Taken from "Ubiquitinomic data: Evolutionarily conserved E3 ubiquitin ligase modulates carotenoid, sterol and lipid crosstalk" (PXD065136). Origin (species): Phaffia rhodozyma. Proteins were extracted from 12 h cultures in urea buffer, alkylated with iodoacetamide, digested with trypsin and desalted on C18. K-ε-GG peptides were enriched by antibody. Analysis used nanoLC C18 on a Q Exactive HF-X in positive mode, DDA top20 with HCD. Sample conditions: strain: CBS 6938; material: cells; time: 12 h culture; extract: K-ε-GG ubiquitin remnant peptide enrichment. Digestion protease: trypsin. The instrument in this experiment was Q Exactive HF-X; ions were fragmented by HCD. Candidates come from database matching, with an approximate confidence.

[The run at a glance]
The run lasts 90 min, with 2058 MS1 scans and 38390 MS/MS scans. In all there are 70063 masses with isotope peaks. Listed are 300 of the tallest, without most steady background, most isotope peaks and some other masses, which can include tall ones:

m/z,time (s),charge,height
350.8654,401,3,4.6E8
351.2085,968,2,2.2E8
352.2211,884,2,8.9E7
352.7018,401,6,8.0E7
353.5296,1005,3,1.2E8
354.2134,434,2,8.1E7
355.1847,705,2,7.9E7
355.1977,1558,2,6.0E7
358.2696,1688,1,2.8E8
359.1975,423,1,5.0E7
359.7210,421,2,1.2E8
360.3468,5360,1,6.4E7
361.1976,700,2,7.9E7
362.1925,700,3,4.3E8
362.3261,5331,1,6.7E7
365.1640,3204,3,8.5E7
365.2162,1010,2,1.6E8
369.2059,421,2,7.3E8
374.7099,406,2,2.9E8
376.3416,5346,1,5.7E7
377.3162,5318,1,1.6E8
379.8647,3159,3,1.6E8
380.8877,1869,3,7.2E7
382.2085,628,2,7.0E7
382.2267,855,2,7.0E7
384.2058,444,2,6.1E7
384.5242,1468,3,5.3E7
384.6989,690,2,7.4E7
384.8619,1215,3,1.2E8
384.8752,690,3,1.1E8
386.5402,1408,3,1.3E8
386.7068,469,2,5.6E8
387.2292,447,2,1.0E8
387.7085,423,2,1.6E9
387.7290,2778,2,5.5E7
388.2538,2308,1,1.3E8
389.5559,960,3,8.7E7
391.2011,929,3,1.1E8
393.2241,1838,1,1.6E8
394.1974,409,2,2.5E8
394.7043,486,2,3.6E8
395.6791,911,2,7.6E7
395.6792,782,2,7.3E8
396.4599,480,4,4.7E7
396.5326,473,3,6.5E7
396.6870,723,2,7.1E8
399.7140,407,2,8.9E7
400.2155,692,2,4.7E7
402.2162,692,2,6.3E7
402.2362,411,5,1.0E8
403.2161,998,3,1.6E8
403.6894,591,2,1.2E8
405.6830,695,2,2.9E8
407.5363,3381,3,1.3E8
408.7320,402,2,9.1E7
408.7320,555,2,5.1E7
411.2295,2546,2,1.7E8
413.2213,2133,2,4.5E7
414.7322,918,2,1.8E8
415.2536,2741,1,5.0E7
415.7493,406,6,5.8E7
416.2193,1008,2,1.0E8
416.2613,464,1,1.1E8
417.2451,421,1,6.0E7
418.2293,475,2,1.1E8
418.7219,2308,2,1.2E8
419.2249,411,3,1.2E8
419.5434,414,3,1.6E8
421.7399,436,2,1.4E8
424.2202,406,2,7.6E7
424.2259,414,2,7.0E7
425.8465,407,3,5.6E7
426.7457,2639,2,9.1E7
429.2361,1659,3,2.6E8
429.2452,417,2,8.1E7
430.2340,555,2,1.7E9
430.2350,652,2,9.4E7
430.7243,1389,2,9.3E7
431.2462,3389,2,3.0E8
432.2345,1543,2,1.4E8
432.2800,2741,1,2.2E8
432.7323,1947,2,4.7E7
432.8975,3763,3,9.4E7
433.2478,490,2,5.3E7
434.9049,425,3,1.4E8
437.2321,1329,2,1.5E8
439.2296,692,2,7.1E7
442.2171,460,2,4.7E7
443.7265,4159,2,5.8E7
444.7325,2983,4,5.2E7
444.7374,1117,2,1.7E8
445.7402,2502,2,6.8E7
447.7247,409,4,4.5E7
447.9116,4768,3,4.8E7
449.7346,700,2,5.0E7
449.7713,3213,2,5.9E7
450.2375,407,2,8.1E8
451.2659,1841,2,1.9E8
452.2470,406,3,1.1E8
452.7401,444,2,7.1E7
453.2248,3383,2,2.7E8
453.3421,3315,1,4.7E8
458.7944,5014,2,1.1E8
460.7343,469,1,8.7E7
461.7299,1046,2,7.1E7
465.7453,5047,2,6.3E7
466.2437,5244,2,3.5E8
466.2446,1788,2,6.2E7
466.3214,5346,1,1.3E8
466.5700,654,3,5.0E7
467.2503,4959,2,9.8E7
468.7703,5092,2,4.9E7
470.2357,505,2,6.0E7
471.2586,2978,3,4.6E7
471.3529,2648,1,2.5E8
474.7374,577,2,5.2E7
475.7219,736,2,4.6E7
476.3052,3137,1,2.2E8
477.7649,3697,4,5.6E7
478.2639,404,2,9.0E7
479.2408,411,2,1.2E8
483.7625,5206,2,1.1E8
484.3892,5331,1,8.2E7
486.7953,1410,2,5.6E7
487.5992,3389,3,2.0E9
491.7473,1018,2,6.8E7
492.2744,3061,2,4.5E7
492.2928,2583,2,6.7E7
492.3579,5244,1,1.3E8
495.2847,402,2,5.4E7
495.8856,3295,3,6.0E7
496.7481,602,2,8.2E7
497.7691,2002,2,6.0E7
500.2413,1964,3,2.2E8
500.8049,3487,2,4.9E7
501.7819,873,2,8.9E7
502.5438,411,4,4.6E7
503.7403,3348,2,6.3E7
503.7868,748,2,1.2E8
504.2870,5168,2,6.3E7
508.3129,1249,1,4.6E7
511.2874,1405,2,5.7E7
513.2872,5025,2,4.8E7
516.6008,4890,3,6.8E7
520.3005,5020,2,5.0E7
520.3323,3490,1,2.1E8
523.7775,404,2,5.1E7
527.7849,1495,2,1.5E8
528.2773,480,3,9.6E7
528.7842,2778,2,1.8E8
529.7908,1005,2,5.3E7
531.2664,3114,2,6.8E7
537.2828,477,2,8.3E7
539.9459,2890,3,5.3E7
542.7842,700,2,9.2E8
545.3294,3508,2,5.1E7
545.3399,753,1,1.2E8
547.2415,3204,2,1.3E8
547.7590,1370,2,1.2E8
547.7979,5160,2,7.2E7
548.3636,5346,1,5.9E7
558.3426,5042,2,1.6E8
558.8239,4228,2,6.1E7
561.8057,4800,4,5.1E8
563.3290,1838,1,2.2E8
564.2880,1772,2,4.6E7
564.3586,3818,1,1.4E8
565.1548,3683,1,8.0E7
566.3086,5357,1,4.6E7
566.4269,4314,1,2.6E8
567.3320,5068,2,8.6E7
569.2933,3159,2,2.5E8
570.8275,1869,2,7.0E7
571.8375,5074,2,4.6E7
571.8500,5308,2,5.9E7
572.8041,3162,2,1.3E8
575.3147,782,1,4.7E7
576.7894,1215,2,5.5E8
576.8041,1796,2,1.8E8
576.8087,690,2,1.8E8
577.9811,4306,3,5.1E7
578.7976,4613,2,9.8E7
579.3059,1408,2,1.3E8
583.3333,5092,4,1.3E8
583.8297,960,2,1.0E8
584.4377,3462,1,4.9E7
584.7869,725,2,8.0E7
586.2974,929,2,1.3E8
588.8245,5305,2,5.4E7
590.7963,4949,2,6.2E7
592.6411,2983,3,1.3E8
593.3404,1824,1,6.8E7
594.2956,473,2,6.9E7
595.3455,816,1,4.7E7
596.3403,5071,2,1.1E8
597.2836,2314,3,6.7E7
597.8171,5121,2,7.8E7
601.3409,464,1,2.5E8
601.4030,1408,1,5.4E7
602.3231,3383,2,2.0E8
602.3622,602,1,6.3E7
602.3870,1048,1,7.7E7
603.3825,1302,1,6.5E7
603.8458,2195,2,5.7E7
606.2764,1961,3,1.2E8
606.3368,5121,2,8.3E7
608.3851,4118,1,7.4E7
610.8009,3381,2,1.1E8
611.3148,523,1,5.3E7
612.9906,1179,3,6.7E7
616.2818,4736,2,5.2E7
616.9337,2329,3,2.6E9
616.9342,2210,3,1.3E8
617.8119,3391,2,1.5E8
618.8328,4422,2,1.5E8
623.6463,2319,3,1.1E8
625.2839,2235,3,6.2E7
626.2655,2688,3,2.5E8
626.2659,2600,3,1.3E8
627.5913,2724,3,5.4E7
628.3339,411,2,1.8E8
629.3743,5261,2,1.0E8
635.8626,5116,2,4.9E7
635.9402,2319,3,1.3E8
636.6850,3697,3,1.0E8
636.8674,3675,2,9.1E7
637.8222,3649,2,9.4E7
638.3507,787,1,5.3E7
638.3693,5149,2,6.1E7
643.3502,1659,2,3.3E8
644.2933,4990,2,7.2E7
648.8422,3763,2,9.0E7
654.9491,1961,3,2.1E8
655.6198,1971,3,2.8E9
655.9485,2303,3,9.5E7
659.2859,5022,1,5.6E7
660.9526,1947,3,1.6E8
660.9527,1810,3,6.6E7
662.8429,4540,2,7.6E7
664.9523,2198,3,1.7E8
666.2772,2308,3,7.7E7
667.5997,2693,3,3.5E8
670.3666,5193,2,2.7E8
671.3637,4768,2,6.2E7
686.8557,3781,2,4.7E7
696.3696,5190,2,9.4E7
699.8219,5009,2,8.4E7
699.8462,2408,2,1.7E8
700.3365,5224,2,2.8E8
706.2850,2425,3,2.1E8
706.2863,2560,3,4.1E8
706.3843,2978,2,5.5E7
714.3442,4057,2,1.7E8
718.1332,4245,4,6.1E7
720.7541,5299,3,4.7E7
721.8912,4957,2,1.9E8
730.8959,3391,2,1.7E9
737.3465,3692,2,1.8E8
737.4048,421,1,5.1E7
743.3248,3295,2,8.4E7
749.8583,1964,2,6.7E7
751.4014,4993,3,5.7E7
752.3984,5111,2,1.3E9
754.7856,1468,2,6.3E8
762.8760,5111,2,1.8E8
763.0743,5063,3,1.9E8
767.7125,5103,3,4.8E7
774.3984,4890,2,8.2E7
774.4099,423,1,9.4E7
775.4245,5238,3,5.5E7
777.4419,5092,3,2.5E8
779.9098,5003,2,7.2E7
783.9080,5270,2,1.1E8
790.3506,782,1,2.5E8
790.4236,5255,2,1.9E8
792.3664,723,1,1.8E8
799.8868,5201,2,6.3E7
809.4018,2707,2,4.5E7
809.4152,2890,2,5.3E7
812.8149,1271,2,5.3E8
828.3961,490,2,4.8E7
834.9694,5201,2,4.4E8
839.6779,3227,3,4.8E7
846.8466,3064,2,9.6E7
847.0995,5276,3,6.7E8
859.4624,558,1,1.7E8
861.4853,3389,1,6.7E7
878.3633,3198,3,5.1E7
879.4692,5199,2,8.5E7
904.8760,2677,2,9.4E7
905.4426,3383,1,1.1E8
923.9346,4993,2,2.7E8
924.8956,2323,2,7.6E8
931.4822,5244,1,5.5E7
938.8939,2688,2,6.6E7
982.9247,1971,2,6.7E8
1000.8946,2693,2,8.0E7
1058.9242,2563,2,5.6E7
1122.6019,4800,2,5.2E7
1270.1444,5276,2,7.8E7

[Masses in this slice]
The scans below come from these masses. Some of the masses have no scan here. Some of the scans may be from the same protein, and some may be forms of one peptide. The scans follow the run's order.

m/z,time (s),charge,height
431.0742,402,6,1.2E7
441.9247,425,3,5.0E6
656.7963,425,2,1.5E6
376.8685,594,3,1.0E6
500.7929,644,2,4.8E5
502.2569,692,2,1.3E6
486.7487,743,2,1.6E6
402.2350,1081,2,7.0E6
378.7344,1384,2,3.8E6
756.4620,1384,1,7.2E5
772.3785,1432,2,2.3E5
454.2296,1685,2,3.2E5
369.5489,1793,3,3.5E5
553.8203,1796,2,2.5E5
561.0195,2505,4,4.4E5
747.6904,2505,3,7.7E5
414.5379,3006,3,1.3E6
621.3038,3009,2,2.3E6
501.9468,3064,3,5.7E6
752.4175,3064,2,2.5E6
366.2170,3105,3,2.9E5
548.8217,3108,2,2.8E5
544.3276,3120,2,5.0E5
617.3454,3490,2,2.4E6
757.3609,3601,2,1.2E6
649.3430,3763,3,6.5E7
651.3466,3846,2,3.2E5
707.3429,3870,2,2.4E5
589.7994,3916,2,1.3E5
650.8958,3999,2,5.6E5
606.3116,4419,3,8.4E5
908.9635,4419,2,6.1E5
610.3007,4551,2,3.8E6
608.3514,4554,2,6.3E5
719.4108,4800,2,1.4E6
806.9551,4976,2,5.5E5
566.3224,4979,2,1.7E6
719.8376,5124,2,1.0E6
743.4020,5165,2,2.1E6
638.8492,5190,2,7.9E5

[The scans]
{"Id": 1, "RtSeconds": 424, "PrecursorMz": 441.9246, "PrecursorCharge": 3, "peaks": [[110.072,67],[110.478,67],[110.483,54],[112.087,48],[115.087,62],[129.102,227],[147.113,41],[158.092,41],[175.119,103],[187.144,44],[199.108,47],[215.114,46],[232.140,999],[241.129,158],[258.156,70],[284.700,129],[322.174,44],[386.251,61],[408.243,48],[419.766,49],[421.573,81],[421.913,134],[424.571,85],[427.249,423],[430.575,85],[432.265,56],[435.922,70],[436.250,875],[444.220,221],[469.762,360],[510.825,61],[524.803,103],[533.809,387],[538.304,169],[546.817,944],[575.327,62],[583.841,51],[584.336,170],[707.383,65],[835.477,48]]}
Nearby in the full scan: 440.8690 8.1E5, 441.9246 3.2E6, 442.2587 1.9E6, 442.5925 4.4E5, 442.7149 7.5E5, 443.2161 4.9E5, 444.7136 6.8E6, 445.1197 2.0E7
Top hit: TRKPIQRPDGR
Assignment confidence: 0.99
Assigned peaks: 232.140 [y2], 546.817 [b9^2], 436.250 [p-17^3], 533.809 [y9^2], 469.762 [y8^2], 444.220 [y4], 538.304 [b9-17^2], 241.129 [b2-17], 524.803 [y9-18^2], 175.119 [y1], 258.156 [b2], 435.922 [p-18^3], 707.383 [internal PIQRPD], 575.327 [b10^2], 386.251 [b3], 432.265 [b7-17^2], 408.243 [y10^3], 112.087 [imm. R-17], 215.114 [y2-17], 158.092 [y1-17]

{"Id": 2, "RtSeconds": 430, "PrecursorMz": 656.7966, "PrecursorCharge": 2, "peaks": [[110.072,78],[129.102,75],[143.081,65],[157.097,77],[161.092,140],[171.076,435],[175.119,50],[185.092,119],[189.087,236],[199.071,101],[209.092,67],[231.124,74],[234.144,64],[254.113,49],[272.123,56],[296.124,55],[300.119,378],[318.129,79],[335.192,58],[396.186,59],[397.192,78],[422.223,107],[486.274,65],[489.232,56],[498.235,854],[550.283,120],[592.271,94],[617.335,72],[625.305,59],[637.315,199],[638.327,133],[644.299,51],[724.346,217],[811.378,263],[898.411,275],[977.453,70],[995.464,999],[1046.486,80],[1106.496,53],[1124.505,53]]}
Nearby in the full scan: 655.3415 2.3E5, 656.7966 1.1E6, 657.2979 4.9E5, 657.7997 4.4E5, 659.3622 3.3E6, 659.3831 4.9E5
Top hit: TSEPSSSSGASTSK
Assignment confidence: 0.99
Assigned peaks: 995.464 [y11], 498.235 [y11^2], 171.076 [b2-18], 300.119 [b3-18], 898.411 [y10], 811.378 [y9], 189.087 [b2], 724.346 [y8], 637.315 [y7], 161.092 [a2], 550.283 [y6], 185.092 [internal PS], 422.223 [y4], 318.129 [b3], 397.192 [y9-18^2], 157.097 [internal PS-28], 129.102 [y1-18], 977.453 [y11-18], 234.144 [y2], 335.192 [y3], 272.123 [internal PSS], 489.232 [y11-18^2], 1106.496 [y12-18], 1124.505 [y12], 254.113 [internal PSS-18]

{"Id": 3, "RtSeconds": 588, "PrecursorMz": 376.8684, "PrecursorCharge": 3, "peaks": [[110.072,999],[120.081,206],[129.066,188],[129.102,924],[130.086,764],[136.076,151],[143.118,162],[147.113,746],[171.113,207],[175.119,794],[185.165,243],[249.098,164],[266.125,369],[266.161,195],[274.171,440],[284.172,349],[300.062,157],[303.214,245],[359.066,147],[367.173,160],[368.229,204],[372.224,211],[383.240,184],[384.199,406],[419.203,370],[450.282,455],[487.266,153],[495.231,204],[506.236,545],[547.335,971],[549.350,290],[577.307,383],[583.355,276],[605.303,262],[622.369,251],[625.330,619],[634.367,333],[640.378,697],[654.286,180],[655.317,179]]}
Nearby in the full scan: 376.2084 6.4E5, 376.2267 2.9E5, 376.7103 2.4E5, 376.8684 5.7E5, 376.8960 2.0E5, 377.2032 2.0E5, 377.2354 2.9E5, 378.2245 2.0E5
Top hit: HQTQSPFKR
Assignment confidence: 0.99
Assigned peaks: 110.072 [imm. H], 547.335 [y4], 175.119 [y1], 450.282 [y3], 274.171 [y4^2], 266.125 [b2], 634.367 [y5], 303.214 [y2], 120.081 [imm. F], 495.231 [b4], 249.098 [b2-17], 367.173 [b3], 487.266 [y8-18^2]

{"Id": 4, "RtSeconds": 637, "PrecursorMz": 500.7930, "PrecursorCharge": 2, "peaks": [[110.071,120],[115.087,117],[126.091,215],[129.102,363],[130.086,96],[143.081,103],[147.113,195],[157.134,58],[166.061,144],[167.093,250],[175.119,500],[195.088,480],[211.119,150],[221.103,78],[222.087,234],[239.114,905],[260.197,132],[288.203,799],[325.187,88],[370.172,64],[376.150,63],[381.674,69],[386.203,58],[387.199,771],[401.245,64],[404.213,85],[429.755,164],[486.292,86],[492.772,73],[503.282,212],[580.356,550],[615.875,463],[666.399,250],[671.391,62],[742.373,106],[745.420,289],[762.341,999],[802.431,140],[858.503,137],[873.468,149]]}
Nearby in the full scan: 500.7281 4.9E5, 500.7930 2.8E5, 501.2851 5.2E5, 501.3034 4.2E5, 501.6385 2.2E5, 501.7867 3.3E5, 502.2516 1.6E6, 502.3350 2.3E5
Top hit: AAIK[GG]VQEK
Assignment confidence: 0.99
Assigned peaks: 129.102 [y1-18], 745.420 [y5], 503.282 [y4], 147.113 [y1], 429.755 [y6^2], 858.503 [y6], 115.087 [a2], 143.081 [b2], 130.086 [y1-17], 404.213 [y3], 386.203 [y3-18]
Further peaks fit a co-eluting peptide: KASQTPELK [z=2] - 260.197 [y2], 486.292 [y4], 742.373 [b7], 802.431 [y7], 873.468 [y8]

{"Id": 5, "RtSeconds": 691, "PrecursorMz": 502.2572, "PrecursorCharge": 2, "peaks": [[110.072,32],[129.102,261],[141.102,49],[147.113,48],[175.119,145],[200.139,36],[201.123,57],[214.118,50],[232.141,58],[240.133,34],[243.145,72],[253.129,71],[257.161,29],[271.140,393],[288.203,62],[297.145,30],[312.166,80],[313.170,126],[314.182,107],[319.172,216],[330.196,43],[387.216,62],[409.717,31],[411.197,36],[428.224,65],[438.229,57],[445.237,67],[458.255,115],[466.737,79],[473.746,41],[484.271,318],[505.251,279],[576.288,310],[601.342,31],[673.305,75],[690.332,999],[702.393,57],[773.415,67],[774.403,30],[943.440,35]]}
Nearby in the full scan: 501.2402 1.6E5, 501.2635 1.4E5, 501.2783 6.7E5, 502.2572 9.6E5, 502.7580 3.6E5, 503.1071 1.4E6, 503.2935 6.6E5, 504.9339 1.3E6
Top hit: AK[GG]NAWSGR
Assignment confidence: 0.99
Assigned peaks: 690.332 [y6], 576.288 [y5], 505.251 [y4], 319.172 [y3], 175.119 [y1], 314.182 [b2], 466.737 [y7^2], 673.305 [y6-17], 253.129 [y4^2], 428.224 [b3], 232.141 [y2], 411.197 [b3-17]

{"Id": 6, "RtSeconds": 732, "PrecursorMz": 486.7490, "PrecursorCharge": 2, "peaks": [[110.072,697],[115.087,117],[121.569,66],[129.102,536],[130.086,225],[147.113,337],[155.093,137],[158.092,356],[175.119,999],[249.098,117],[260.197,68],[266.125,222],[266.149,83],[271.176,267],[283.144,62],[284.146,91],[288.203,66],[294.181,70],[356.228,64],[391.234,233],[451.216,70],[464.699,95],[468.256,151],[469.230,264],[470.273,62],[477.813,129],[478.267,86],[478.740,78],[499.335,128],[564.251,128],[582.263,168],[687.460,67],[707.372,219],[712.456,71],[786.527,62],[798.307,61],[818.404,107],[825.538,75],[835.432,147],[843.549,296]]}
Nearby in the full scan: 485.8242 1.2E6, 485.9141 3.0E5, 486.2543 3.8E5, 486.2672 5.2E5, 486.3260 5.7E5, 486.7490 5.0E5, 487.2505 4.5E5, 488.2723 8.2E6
Against scan 3, the neutral mass is about 156.10 Da lighter. The peaks in common include that scan's b2. Moved by the same mass: scan 3's y2 to 147.113 (y1 here), y3 to 294.181 (y2 here), y4 to 391.234 (y3 here), y5 to 478.267 (y4 here).
Top hit: HQTQSPFK
Assignment confidence: 0.99
Assigned peaks: 110.072 [imm. H], 129.102 [y1-18], 147.113 [y1], 391.234 [y3], 130.086 [y1-17], 266.125 [b2], 707.372 [y6], 582.263 [b5], 835.432 [y7], 564.251 [b5-18], 249.098 [b2-17], 818.404 [y7-17], 478.267 [y4], 294.181 [y2]

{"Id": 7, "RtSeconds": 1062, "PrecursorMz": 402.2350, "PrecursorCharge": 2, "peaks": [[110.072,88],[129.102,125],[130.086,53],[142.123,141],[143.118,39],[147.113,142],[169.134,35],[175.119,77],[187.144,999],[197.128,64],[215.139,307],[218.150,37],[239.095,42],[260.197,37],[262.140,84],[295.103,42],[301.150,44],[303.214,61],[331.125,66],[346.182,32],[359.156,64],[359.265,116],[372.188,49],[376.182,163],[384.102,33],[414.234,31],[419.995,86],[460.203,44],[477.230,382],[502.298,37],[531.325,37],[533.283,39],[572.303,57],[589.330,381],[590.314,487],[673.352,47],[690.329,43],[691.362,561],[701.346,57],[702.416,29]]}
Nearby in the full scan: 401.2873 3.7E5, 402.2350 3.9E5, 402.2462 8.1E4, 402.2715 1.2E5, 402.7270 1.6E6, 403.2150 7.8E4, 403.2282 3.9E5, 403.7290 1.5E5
Top hit: TLSVNAAK
Assignment confidence: 0.99
Assigned peaks: 187.144 [a2], 589.330 [y6], 215.139 [b2], 147.113 [y1], 129.102 [y1-18], 197.128 [b2-18], 572.303 [y6-17], 130.086 [y1-17], 372.188 [internal SVNA], 301.150 [internal SVN], 502.298 [y5], 218.150 [y2], 414.234 [internal LSVN], 702.416 [y7]

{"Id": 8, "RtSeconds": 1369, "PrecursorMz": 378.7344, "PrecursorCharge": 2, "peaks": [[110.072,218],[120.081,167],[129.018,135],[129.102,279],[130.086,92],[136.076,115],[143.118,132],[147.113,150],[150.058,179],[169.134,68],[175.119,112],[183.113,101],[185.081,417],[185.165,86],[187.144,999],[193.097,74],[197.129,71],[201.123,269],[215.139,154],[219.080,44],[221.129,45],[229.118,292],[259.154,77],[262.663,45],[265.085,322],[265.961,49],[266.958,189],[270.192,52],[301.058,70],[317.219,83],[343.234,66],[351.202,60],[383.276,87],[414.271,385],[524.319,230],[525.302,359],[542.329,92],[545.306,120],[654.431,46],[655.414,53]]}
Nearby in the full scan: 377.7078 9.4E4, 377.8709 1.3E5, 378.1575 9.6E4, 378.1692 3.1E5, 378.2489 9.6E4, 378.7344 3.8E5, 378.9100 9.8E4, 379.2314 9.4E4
Top hit: TLQPGLK
Assignment confidence: 0.99
Assigned peaks: 187.144 [a2], 414.271 [y4], 525.302 [y5-17], 129.102 [y1-18], 215.139 [b2], 147.113 [y1], 542.329 [y5], 130.086 [y1-17], 317.219 [y3], 197.129 [b2-18], 655.414 [y6]

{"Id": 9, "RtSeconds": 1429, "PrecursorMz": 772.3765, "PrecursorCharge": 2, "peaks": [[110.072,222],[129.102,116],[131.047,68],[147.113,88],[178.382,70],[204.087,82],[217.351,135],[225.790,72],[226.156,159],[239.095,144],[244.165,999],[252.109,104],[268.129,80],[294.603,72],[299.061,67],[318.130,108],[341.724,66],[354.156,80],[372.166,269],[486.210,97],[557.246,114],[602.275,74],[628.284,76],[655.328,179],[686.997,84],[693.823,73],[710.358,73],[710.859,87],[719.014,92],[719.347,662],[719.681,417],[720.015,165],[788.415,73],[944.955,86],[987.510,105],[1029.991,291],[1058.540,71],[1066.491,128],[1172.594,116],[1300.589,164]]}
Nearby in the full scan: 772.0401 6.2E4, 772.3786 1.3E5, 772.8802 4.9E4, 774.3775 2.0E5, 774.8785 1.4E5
Top hit: AYHNAAQTASIGDPK
Assignment confidence: 0.99
Assigned peaks: 244.165 [y2], 372.166 [b3], 110.072 [imm. H], 655.328 [y13^2], 1300.589 [b13], 226.156 [y2-18], 129.102 [y1-18], 1172.594 [y12], 557.246 [b5], 987.510 [y10], 252.109 [internal HN], 486.210 [b4], 147.113 [y1], 354.156 [b3-18], 628.284 [b6], 788.415 [y8], 1058.540 [y11]

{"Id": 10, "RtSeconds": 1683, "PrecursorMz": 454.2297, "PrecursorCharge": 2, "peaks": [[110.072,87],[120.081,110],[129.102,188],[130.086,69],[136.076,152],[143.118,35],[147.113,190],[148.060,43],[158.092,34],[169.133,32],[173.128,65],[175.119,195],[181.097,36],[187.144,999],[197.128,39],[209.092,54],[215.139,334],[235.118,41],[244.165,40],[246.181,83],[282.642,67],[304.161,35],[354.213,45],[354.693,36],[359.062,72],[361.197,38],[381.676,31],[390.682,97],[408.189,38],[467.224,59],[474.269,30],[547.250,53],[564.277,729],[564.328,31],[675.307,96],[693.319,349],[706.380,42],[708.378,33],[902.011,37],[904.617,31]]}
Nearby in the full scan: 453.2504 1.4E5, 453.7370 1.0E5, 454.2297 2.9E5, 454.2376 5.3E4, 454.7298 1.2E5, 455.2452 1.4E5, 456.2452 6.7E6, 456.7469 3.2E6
Top hit: unidentified

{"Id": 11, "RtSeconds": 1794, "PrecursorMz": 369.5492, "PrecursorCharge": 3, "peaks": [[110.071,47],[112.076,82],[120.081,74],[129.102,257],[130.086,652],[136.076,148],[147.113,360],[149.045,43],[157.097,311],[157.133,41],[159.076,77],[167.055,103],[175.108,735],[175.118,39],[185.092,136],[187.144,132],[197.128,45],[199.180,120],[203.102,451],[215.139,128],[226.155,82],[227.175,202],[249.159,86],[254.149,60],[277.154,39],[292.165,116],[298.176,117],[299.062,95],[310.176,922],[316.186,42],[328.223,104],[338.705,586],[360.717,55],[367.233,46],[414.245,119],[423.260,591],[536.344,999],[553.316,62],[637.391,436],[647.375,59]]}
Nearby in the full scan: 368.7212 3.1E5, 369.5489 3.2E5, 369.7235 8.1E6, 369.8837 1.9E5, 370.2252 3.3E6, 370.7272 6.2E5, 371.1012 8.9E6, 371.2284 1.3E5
Top hit: LLEVTHPAAR
Assignment confidence: 0.90
Assigned peaks: 227.175 [b2], 199.180 [a2], 414.245 [y4], 328.223 [a3], 110.071 [imm. H], 175.118 [y1]

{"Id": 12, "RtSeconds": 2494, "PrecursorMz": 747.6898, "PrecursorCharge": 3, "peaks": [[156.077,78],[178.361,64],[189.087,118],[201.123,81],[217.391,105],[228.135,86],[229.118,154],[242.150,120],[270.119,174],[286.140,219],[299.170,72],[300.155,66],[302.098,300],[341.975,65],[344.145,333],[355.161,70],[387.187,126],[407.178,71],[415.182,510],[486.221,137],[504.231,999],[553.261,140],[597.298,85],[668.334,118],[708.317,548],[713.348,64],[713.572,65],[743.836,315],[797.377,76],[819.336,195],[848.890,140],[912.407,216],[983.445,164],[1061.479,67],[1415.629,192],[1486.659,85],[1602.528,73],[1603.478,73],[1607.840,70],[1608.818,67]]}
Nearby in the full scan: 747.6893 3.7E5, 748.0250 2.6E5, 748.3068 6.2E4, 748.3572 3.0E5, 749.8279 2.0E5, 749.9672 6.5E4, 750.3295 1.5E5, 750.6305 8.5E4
Top hit: IDDAIQVAPEQK[GG]AEDPHGGH
Assignment confidence: 0.99
Assigned peaks: 504.231 [y5], 708.317 [y12^2], 415.182 [b4], 344.145 [b3], 743.836 [y13^2], 302.098 [internal DDA], 819.336 [y8], 1415.629 [y12], 270.119 [y3], 229.118 [b2], 848.890 [y15-17^2], 387.187 [a4], 242.150 [internal IQ], 668.334 [internal PEQK[GG]A], 228.135 [internal QV], 597.298 [internal PEQK[GG]], 1486.659 [y13], 201.123 [a2], 156.077 [y1], 797.377 [internal PEQK[GG]AE], 299.170 [internal QVA], 407.178 [y4], 355.161 [internal PEQ], 1061.479 [y9], 300.155 [internal DAI]

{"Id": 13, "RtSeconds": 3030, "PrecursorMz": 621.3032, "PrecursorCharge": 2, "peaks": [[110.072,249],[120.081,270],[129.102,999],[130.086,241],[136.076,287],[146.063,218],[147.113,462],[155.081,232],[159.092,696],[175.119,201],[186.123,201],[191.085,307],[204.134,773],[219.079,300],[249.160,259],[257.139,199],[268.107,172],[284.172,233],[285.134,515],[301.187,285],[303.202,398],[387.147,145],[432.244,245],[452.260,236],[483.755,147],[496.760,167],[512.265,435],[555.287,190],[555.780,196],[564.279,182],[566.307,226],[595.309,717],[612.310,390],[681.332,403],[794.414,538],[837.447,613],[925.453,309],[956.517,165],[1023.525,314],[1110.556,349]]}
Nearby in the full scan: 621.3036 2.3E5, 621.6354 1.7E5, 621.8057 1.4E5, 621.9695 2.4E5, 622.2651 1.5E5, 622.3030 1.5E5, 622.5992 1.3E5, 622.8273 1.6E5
Top hit: MSWK[GG]YEVGK
Assignment confidence: 0.99
Assigned peaks: 129.102 [y1-18], 204.134 [y2], 595.309 [y5], 159.092 [imm. W], 837.447 [y6], 147.113 [y1], 512.265 [y7^2], 303.202 [y3], 1110.556 [y8], 1023.525 [y7], 191.085 [a2], 219.079 [b2], 136.076 [imm. Y], 432.244 [y4], 130.086 [y1-17], 186.123 [y2-18], 555.780 [y8^2], 387.147 [b3-18]
Further peaks fit a co-eluting peptide: TKFTGMSNAMLDNPAHK [z=3] - 284.172 [y2], 452.260 [y4], 566.307 [y5], 681.332 [y6], 794.414 [y7], 925.453 [y8]

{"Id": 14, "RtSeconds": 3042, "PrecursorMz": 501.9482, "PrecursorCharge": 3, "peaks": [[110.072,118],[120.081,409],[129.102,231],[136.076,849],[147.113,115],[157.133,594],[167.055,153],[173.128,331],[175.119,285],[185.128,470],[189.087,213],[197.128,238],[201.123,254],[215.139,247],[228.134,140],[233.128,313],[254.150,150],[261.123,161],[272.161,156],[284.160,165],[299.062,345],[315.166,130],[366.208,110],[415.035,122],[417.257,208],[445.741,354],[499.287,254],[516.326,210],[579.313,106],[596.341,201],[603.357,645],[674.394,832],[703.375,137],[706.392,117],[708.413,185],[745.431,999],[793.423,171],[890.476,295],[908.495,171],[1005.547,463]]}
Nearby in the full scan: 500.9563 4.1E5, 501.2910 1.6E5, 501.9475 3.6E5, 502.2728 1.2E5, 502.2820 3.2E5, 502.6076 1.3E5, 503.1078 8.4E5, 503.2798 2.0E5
Top hit: LASLNPYAASVK[GG]R
Assignment confidence: 0.99
Assigned peaks: 745.431 [y6], 136.076 [imm. Y], 674.394 [y5], 603.357 [y4], 157.133 [a2], 185.128 [b2], 1005.547 [y8], 445.741 [y7-18^2], 173.128 [internal SL-28], 233.128 [internal PY-28], 890.476 [y7-18], 175.119 [y1], 201.123 [internal SL], 499.287 [b5], 516.326 [y3], 417.257 [y2], 596.341 [b6], 908.495 [y7], 261.123 [internal PY], 272.161 [b3], 254.150 [b3-18], 228.134 [internal LN], 315.166 [internal SLN], 579.313 [b6-17]

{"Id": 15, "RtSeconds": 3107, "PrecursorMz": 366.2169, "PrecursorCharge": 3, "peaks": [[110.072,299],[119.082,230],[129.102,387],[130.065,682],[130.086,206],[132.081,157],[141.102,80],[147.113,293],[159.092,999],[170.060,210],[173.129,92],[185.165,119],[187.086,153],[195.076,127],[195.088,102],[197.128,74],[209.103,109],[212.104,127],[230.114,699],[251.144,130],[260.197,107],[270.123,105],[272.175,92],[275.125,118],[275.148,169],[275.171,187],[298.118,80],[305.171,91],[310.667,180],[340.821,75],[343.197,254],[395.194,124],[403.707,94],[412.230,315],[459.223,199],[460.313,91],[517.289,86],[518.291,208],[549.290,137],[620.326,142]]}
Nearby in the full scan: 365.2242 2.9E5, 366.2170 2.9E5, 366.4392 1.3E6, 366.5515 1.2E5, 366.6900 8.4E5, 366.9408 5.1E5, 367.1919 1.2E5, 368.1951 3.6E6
Top hit: ALHDSLSIIK
Assignment confidence: 0.90
Assigned peaks: 129.102 [y1-18], 110.072 [imm. H], 147.113 [y1], 130.086 [y1-17], 260.197 [y2], 460.313 [y4]

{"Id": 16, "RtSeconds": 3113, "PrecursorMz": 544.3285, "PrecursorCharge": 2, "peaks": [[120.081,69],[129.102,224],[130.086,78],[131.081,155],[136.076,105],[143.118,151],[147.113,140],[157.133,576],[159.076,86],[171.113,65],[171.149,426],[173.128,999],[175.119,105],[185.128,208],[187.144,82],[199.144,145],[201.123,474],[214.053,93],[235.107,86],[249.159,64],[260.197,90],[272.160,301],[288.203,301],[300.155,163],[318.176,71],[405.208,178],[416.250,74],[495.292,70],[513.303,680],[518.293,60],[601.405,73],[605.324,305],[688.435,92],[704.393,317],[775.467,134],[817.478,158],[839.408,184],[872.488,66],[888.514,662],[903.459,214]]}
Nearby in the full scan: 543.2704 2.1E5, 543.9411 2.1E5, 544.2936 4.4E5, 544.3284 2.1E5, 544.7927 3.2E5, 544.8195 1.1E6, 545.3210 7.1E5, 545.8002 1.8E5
Top hit: VVNSSSIILR
Assignment confidence: 0.99
Assigned peaks: 171.149 [a2], 288.203 [y2], 199.144 [b2], 775.467 [y7], 175.119 [y1], 688.435 [y6], 601.405 [y5], 872.488 [y8-17]
Further peaks fit a co-eluting peptide: TVALVSISGNK [z=2] - 147.113 [y1], 201.123 [b2], 272.160 [b3], 318.176 [y3], 405.208 [y4], 518.293 [y5], 605.324 [y6], 704.393 [y7], 817.478 [y8], 888.514 [y9]

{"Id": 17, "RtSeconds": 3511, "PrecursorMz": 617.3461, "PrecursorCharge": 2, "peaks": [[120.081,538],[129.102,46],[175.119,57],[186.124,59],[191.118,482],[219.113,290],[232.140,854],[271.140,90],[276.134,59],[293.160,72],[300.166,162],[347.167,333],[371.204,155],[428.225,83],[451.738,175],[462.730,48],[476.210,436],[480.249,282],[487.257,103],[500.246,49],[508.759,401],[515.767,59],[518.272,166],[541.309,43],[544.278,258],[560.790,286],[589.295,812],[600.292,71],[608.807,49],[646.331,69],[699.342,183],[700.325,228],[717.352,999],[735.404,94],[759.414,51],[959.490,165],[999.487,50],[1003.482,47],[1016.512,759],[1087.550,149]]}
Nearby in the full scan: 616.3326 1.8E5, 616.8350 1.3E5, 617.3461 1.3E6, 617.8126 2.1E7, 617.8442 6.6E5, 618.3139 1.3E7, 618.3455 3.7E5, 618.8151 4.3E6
Top hit: LASLNPYAASVK
Assignment confidence: 0.60
Assigned peaks: 735.404 [y7], 759.414 [b7], 129.102 [y1-18]

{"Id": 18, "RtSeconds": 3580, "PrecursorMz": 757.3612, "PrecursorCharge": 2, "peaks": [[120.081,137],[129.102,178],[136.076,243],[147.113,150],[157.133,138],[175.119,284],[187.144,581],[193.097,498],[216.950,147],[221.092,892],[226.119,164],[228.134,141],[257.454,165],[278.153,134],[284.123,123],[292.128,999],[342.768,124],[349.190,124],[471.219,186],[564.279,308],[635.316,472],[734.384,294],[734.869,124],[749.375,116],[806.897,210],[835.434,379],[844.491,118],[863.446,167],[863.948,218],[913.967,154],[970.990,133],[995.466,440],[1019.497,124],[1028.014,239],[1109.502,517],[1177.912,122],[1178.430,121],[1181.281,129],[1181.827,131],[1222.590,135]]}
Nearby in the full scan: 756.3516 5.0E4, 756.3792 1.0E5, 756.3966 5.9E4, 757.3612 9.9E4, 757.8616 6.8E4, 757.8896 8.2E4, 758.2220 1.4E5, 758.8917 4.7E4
Top hit: GYALNC[Carbamidomethyl]TVASQAMK
Assignment confidence: 0.99
Assigned peaks: 292.128 [b3], 221.092 [b2], 1109.502 [y10], 193.097 [a2], 635.316 [y6], 995.466 [y9], 835.434 [y8], 564.279 [y5], 734.384 [y7], 136.076 [imm. Y], 129.102 [y1-18], 147.113 [y1], 228.134 [internal LN], 1222.590 [y11], 278.153 [y2], 349.190 [y3]

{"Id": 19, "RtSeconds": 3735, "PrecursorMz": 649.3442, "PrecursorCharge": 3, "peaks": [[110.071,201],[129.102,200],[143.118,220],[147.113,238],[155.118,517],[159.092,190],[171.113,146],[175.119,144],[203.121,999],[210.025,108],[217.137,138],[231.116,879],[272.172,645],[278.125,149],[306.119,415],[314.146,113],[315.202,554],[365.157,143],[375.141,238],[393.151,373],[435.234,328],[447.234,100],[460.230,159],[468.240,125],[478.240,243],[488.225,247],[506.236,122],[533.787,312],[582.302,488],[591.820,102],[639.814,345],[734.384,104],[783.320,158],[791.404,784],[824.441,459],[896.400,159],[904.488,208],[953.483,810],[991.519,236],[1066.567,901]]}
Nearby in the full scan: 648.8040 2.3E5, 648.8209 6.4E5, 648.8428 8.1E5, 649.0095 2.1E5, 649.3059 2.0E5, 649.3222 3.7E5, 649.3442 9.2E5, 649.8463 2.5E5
Top hit: not identified

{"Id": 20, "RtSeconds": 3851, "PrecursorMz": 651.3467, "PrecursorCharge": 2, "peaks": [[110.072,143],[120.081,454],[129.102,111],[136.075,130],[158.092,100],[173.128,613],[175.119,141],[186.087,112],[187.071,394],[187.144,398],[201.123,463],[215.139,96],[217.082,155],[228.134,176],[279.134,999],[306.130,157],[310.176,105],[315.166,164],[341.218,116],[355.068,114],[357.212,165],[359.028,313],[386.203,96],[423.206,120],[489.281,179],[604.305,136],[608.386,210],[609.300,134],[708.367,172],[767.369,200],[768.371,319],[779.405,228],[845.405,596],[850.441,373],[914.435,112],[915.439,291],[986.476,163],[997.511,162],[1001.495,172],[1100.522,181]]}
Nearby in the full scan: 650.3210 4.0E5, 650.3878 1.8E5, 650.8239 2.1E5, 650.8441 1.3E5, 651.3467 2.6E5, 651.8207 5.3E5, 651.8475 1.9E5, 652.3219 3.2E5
Top hit: NPAK[GG]LASLNPY
Assignment confidence: 0.45
Assigned peaks: 279.134 [y2], 779.405 [b7-17], 136.075 [imm. Y]

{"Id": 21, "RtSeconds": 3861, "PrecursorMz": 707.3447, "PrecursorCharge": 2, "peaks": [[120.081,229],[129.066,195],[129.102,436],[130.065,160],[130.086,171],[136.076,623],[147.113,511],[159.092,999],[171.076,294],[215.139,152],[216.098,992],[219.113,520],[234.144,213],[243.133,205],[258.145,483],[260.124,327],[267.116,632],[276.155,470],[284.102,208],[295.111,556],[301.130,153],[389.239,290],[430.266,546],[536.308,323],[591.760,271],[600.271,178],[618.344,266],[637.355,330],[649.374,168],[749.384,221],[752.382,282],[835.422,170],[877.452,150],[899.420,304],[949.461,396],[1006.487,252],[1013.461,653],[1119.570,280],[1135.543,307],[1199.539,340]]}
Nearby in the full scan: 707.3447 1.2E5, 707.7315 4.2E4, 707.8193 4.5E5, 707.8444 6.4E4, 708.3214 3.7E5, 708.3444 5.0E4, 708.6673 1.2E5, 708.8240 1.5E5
Top hit: YMLEQMSTPVSK
Assignment confidence: 0.99
Assigned peaks: 267.116 [a2], 136.076 [imm. Y], 295.111 [b2], 430.266 [y4], 147.113 [y1], 129.102 [y1-18], 1119.570 [y10], 618.344 [y6], 1006.487 [y9], 749.384 [y7], 234.144 [y2], 130.086 [y1-17], 877.452 [y8]
Further peaks fit a co-eluting peptide: TNWNM[Oxidation]DTFIEK [z=2] - 216.098 [b2], 276.155 [y2], 389.239 [y3], 536.308 [y4], 637.355 [y5], 752.382 [y6], 899.420 [y7], 1013.461 [y8], 1199.539 [y9]

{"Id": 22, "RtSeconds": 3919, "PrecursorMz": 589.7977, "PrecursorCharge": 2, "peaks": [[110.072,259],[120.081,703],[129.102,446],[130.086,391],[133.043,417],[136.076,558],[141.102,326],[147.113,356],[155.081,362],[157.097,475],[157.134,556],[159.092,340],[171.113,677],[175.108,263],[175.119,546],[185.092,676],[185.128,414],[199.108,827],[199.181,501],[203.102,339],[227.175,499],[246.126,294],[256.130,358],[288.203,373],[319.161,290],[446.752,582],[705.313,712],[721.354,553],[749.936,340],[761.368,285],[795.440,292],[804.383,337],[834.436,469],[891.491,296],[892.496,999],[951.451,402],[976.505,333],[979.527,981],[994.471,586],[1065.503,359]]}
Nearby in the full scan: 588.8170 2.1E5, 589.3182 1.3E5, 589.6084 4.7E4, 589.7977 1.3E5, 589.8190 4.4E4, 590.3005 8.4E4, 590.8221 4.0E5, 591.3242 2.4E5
Top hit: IAC[Carbamidomethyl]LDMNLTK
Assignment confidence: 0.99
Assigned peaks: 994.471 [y8], 157.134 [a2], 721.354 [y6], 834.436 [y7], 129.102 [y1-18], 133.043 [imm. C(cam)], 185.128 [b2], 130.086 [y1-17], 1065.503 [y9], 147.113 [y1]

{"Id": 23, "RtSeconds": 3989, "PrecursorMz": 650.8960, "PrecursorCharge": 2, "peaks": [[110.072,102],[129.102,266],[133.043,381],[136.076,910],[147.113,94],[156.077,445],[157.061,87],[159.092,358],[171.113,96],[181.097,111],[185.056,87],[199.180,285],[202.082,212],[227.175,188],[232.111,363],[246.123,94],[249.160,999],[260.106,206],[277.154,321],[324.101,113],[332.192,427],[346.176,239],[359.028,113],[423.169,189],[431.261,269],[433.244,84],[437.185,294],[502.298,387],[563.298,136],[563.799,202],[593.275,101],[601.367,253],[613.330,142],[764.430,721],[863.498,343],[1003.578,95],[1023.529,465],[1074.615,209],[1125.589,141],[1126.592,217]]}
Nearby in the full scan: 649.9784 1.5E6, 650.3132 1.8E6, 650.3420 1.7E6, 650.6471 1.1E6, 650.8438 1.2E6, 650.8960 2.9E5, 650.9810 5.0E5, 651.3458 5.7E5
Top hit: ILASGANVILTTK
Assignment confidence: 0.90
Assigned peaks: 199.180 [a2], 129.102 [y1-18], 1074.615 [y11], 227.175 [b2], 1003.578 [y10], 147.113 [y1]
Further peaks fit a co-eluting peptide: LYC[Carbamidomethyl]VYVAVGQK [z=2] - 277.154 [b2], 332.192 [y3], 431.261 [y4], 437.185 [b3], 502.298 [y5], 601.367 [y6], 764.430 [y7], 863.498 [y8], 1023.529 [y9]

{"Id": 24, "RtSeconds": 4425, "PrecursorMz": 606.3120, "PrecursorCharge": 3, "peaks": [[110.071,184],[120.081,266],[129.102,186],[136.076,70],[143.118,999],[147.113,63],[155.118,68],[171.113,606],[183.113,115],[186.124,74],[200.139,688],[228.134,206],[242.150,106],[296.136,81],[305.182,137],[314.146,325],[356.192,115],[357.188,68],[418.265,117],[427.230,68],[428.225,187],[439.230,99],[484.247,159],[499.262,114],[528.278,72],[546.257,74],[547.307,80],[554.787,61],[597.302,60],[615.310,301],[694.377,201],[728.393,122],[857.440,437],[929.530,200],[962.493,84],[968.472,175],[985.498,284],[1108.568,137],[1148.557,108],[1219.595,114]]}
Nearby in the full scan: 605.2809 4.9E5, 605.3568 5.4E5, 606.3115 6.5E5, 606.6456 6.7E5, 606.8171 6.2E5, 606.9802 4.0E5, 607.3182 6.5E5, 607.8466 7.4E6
Top hit: AVAGGK[GG]AGESFLSTLHSA
Assignment confidence: 0.99
Assigned peaks: 143.118 [a2], 171.113 [b2], 314.146 [y3], 615.310 [y6], 120.081 [imm. F], 228.134 [internal VAG], 428.225 [internal AGGK[GG]], 110.071 [imm. H], 728.393 [y7], 356.192 [b5], 1219.595 [y12], 1148.557 [y11], 242.150 [b3], 439.230 [internal STLH], 962.493 [y9], 296.136 [y3-18], 528.278 [y5], 357.188 [internal GGK[GG]], 427.230 [y4], 597.302 [y6-18]

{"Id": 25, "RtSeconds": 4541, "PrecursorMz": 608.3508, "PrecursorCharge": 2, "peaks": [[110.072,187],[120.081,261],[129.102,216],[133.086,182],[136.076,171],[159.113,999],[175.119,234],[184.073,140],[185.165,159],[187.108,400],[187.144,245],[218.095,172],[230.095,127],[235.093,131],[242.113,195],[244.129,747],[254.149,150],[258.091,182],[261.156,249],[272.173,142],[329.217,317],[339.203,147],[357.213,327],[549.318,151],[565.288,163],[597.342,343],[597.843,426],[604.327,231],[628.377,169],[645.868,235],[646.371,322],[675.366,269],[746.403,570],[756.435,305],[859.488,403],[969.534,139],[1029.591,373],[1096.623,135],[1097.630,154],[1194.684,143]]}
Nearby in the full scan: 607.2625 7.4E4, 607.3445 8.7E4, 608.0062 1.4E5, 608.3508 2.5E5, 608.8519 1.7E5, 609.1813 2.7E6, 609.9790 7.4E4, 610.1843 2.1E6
Top hit: SVGLIAATLENK
Assignment confidence: 0.99
Assigned peaks: 159.113 [a2], 244.129 [b3], 746.403 [y7], 859.488 [y8], 187.108 [b2], 1029.591 [y10], 357.213 [b4], 329.217 [a4], 675.366 [y6], 261.156 [y2], 604.327 [y5], 129.102 [y1-18], 339.203 [b4-18]

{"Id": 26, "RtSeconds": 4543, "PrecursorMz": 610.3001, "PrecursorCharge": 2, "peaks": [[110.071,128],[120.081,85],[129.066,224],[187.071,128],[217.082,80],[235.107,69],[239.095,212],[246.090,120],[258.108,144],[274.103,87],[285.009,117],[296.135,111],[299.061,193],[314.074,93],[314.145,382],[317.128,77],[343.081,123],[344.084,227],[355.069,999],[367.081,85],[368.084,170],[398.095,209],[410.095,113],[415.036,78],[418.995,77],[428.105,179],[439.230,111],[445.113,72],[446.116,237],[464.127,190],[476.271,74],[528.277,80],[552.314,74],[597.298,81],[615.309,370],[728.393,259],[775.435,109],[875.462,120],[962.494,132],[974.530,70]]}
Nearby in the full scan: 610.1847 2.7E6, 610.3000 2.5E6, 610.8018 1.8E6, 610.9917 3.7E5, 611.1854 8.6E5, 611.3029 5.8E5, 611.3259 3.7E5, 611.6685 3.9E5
Compared with scan 24, the neutral mass is about 597.33 Da lighter. Shared peaks include that scan's y3, y5, y6, y7 and y9.
Top hit: AGESFLSTLHSA
Assignment confidence: 0.99
Assigned peaks: 314.145 [y3], 615.309 [y6], 728.393 [y7], 129.066 [b2], 258.108 [b3], 962.494 [y9], 110.071 [imm. H], 875.462 [y8], 296.135 [y3-18], 439.230 [internal STLH], 274.103 [internal GES], 120.081 [imm. F], 597.298 [y6-18], 528.277 [y5]

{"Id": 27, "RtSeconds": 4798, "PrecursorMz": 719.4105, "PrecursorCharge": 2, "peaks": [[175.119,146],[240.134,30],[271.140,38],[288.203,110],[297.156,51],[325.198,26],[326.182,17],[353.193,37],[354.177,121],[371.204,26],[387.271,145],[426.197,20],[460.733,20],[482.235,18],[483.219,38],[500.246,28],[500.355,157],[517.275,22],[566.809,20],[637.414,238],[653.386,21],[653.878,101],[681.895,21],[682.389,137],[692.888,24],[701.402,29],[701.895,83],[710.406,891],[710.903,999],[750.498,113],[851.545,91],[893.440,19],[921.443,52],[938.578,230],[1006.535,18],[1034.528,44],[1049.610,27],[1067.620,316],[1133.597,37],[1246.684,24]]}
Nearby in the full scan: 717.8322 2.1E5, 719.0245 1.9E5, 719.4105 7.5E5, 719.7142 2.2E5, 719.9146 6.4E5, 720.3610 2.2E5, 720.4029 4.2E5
Top hit: not identified

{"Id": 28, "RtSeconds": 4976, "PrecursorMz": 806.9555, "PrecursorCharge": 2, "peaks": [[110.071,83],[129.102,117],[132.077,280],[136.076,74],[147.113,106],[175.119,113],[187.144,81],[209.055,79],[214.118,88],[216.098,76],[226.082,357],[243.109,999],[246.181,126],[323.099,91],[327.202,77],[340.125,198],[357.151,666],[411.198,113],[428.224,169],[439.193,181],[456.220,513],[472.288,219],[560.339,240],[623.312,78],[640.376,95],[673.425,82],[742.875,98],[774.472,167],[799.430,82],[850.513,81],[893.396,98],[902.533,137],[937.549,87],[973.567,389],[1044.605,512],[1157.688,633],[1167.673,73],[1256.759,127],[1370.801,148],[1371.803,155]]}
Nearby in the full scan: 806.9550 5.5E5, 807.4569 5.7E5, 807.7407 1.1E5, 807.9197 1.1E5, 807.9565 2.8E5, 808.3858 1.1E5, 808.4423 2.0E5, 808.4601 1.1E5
Top hit: NQNVLAAQTISNIVK
Assignment confidence: 0.99
Assigned peaks: 243.109 [b2], 357.151 [b3], 1157.688 [y11], 456.220 [b4], 1044.605 [y10], 973.567 [y9], 226.082 [b2-17], 560.339 [y5], 340.125 [b3-17], 439.193 [b4-17], 428.224 [a4], 774.472 [y7], 1371.803 [y13 M+1], 1370.801 [y13], 902.533 [y8], 1256.759 [y12], 246.181 [y2], 129.102 [y1-18], 147.113 [y1], 214.118 [internal NV], 673.425 [y6], 623.312 [b6-17], 327.202 [internal NVL]

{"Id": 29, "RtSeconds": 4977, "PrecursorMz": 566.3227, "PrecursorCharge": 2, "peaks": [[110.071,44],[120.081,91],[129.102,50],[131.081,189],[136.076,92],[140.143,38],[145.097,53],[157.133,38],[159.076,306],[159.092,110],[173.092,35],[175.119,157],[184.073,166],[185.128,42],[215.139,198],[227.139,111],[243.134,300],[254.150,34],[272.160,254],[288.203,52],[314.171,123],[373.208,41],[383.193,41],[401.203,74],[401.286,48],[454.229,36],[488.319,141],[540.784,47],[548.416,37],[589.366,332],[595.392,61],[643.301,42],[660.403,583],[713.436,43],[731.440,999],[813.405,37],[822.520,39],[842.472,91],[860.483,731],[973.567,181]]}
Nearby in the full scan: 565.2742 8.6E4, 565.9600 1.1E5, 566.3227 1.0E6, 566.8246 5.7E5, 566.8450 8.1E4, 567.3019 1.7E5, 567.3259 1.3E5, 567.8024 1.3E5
Top hit: SALEAATSLLR
Assignment confidence: 0.99
Assigned peaks: 731.440 [y7], 860.483 [y8], 660.403 [y6], 589.366 [y5], 159.076 [b2], 243.134 [internal LE], 272.160 [b3], 215.139 [internal LE-28], 131.081 [a2], 973.567 [y9], 175.119 [y1], 488.319 [y4], 314.171 [internal ALE], 842.472 [y8-18], 401.203 [b4], 145.097 [internal AT-28], 288.203 [y2], 401.286 [y3], 713.436 [y7-18], 185.128 [internal AL], 383.193 [b4-18], 373.208 [a4], 157.133 [internal AL-28], 454.229 [b5-18], 173.092 [internal AT], 254.150 [b3-18]

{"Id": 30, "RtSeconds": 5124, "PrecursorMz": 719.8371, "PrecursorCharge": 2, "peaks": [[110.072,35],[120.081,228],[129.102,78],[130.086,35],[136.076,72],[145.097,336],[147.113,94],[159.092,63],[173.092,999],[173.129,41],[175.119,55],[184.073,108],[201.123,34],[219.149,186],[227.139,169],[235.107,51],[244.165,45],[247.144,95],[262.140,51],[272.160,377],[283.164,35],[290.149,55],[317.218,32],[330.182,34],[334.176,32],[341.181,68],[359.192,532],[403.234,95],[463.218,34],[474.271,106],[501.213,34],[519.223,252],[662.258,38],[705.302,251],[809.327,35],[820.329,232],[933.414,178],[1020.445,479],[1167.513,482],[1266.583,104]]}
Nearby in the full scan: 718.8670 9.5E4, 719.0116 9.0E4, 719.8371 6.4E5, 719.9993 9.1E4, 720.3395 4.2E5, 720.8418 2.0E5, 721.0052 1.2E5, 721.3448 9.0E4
Top hit: TAVFSLDWC[Carbamidomethyl]PDK
Assignment confidence: 0.99
Assigned peaks: 173.092 [b2], 359.192 [y3], 1167.513 [y9], 1020.445 [y8], 272.160 [b3], 145.097 [a2], 519.223 [y4], 705.302 [y5], 820.329 [y6], 120.081 [imm. F], 219.149 [internal VF-28], 933.414 [y7], 1266.583 [y10], 247.144 [internal VF], 147.113 [y1], 129.102 [y1-18], 341.181 [y3-18], 159.092 [imm. W], 262.140 [y2], 235.107 [internal FS], 244.165 [a3], 173.129 [internal SL-28], 130.086 [y1-17], 463.218 [internal FSLD], 201.123 [internal SL], 501.213 [y4-18], 334.176 [internal VFS]

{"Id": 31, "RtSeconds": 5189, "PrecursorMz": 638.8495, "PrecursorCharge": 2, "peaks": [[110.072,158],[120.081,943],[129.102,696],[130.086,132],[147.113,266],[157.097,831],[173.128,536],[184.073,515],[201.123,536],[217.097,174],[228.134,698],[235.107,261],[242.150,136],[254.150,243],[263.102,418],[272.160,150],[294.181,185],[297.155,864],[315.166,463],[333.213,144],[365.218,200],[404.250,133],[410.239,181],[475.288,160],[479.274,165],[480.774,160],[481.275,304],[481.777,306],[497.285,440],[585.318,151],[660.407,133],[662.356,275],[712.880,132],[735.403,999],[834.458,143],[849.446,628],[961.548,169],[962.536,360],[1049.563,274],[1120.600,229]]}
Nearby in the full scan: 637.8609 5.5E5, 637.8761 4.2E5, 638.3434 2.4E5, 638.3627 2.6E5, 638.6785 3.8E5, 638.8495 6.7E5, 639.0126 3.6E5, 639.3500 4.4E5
Top hit: [Carbamyl]-LASLNPYAASVK
Assignment confidence: 0.90
Assigned peaks: 735.403 [y7], 297.155 [b3-18], 157.097 [b1], 228.134 [b2], 129.102 [a1], 849.446 [y8], 201.123 [internal SL], 173.128 [internal SL-28], 315.166 [b3], 962.536 [y9], 1049.563 [y10], 147.113 [y1], 235.107 [internal YA], 254.150 [internal ASL-18], 1120.600 [y11], 410.239 [b4-18], 475.288 [y5], 272.160 [internal ASL], 333.213 [y3], 404.250 [y4], 130.086 [y1-17]

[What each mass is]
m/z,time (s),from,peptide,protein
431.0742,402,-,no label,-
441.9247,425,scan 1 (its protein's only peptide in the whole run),TRKPIQRPDGR,Large ribosomal subunit protein uL14m (A0A0F7SL81) (rests on one peptide)
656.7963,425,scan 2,TSEPSSSSGASTSK,ERB1
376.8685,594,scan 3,HQTQSPFKR,ERB1
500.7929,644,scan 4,AAIK[GG]VQEK,60s ribosomal protein l4 l1 l2 (A0A0F7SLF2)
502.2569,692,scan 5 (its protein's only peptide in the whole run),AK[GG]NAWSGR,Proteolipid membrane potential modulator (A0A0F7SKK4) (rests on one peptide)
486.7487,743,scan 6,HQTQSPFK,ERB1
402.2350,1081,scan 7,TLSVNAAK,T-complex protein 1 subunit alpha (A0A0F7SK06)
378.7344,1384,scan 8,TLQPGLK,ERB1
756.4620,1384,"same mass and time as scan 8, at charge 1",TLQPGLK,ERB1
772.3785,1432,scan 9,AYHNAAQTASIGDPK,T-complex protein 1 subunit alpha (A0A0F7SK06)
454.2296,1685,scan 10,no label,-
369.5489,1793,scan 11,LLEVTHPAAR,T-complex protein 1 subunit alpha (A0A0F7SK06)
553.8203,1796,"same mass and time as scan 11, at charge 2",LLEVTHPAAR,T-complex protein 1 subunit alpha (A0A0F7SK06)
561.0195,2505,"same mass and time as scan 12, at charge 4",IDDAIQVAPEQK[GG]AEDPHGGH,T-complex protein 1 subunit alpha (A0A0F7SK06)
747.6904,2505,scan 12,IDDAIQVAPEQK[GG]AEDPHGGH,T-complex protein 1 subunit alpha (A0A0F7SK06)
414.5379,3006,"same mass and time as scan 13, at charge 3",MSWK[GG]YEVGK,ERB1
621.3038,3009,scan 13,MSWK[GG]YEVGK,ERB1
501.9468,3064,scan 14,LASLNPYAASVK[GG]R,60s ribosomal protein l4 l1 l2 (A0A0F7SLF2)
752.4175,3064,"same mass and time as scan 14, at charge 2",LASLNPYAASVK[GG]R,60s ribosomal protein l4 l1 l2 (A0A0F7SLF2)
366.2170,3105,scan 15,ALHDSLSIIK,T-complex protein 1 subunit alpha (A0A0F7SK06)
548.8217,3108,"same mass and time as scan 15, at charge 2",ALHDSLSIIK,T-complex protein 1 subunit alpha (A0A0F7SK06)
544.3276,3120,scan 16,VVNSSSIILR,T-complex protein 1 subunit alpha (A0A0F7SK06)
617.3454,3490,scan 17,LASLNPYAASVK (uncertain),"60s ribosomal protein l4 l1 l2 (A0A0F7SLF2), if the peptide is right"
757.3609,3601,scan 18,GYALNC[Carbamidomethyl]TVASQAMK,T-complex protein 1 subunit alpha (A0A0F7SK06)
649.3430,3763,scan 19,no label,-
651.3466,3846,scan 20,NPAK[GG]LASLNPY (only a guess),"60s ribosomal protein l4 l1 l2 (A0A0F7SLF2), if the peptide is right"
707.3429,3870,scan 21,YMLEQMSTPVSK,T-complex protein 1 subunit alpha (A0A0F7SK06)
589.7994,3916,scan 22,IAC[Carbamidomethyl]LDMNLTK,T-complex protein 1 subunit alpha (A0A0F7SK06)
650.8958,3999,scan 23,ILASGANVILTTK,T-complex protein 1 subunit alpha (A0A0F7SK06)
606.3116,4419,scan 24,AVAGGK[GG]AGESFLSTLHSA,60s ribosomal protein l4 l1 l2 (A0A0F7SLF2)
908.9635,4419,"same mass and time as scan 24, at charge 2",AVAGGK[GG]AGESFLSTLHSA,60s ribosomal protein l4 l1 l2 (A0A0F7SLF2)
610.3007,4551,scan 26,AGESFLSTLHSA,60s ribosomal protein l4 l1 l2 (A0A0F7SLF2)
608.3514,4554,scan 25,SVGLIAATLENK,ERB1
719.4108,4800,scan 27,no label,-
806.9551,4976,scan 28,NQNVLAAQTISNIVK,T-complex protein 1 subunit alpha (A0A0F7SK06)
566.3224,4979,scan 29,SALEAATSLLR,T-complex protein 1 subunit alpha (A0A0F7SK06)
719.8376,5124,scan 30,TAVFSLDWC[Carbamidomethyl]PDK,ERB1
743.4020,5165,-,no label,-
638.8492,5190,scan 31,[Carbamyl]-LASLNPYAASVK,60s ribosomal protein l4 l1 l2 (A0A0F7SLF2)

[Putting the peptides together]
- Scans 2, 3, 6, 8, 13, 25 and 30: 7 peptides of Ribosome biogenesis protein ERB1 (ERB1, A0A0F7SWT5, Phaffia rhodozyma). These scans cover residues 18-31, 524-556, 651-659 and 697-703 of its 1443 residues.
- Scans 4, 14, 24, 26 and 31: 5 peptides of 60s ribosomal protein l4 l1 l2 (A0A0F7SLF2, Phaffia rhodozyma). These scans cover residues 325-345 and 356-373 of its 373 residues. Scans 17 and 20 may belong here too.
- Scans 7, 9, 11, 12, 15, 16, 18, 21, 22, 23, 28 and 29: 12 peptides of T-complex protein 1 subunit alpha (A0A0F7SK06, Phaffia rhodozyma). These scans cover residues 27-41, 72-81, 139-150, 221-234, 242-251, 286-298, 377-386, 399-408, 459-466, 477-491 and 527-557 of its 557 residues.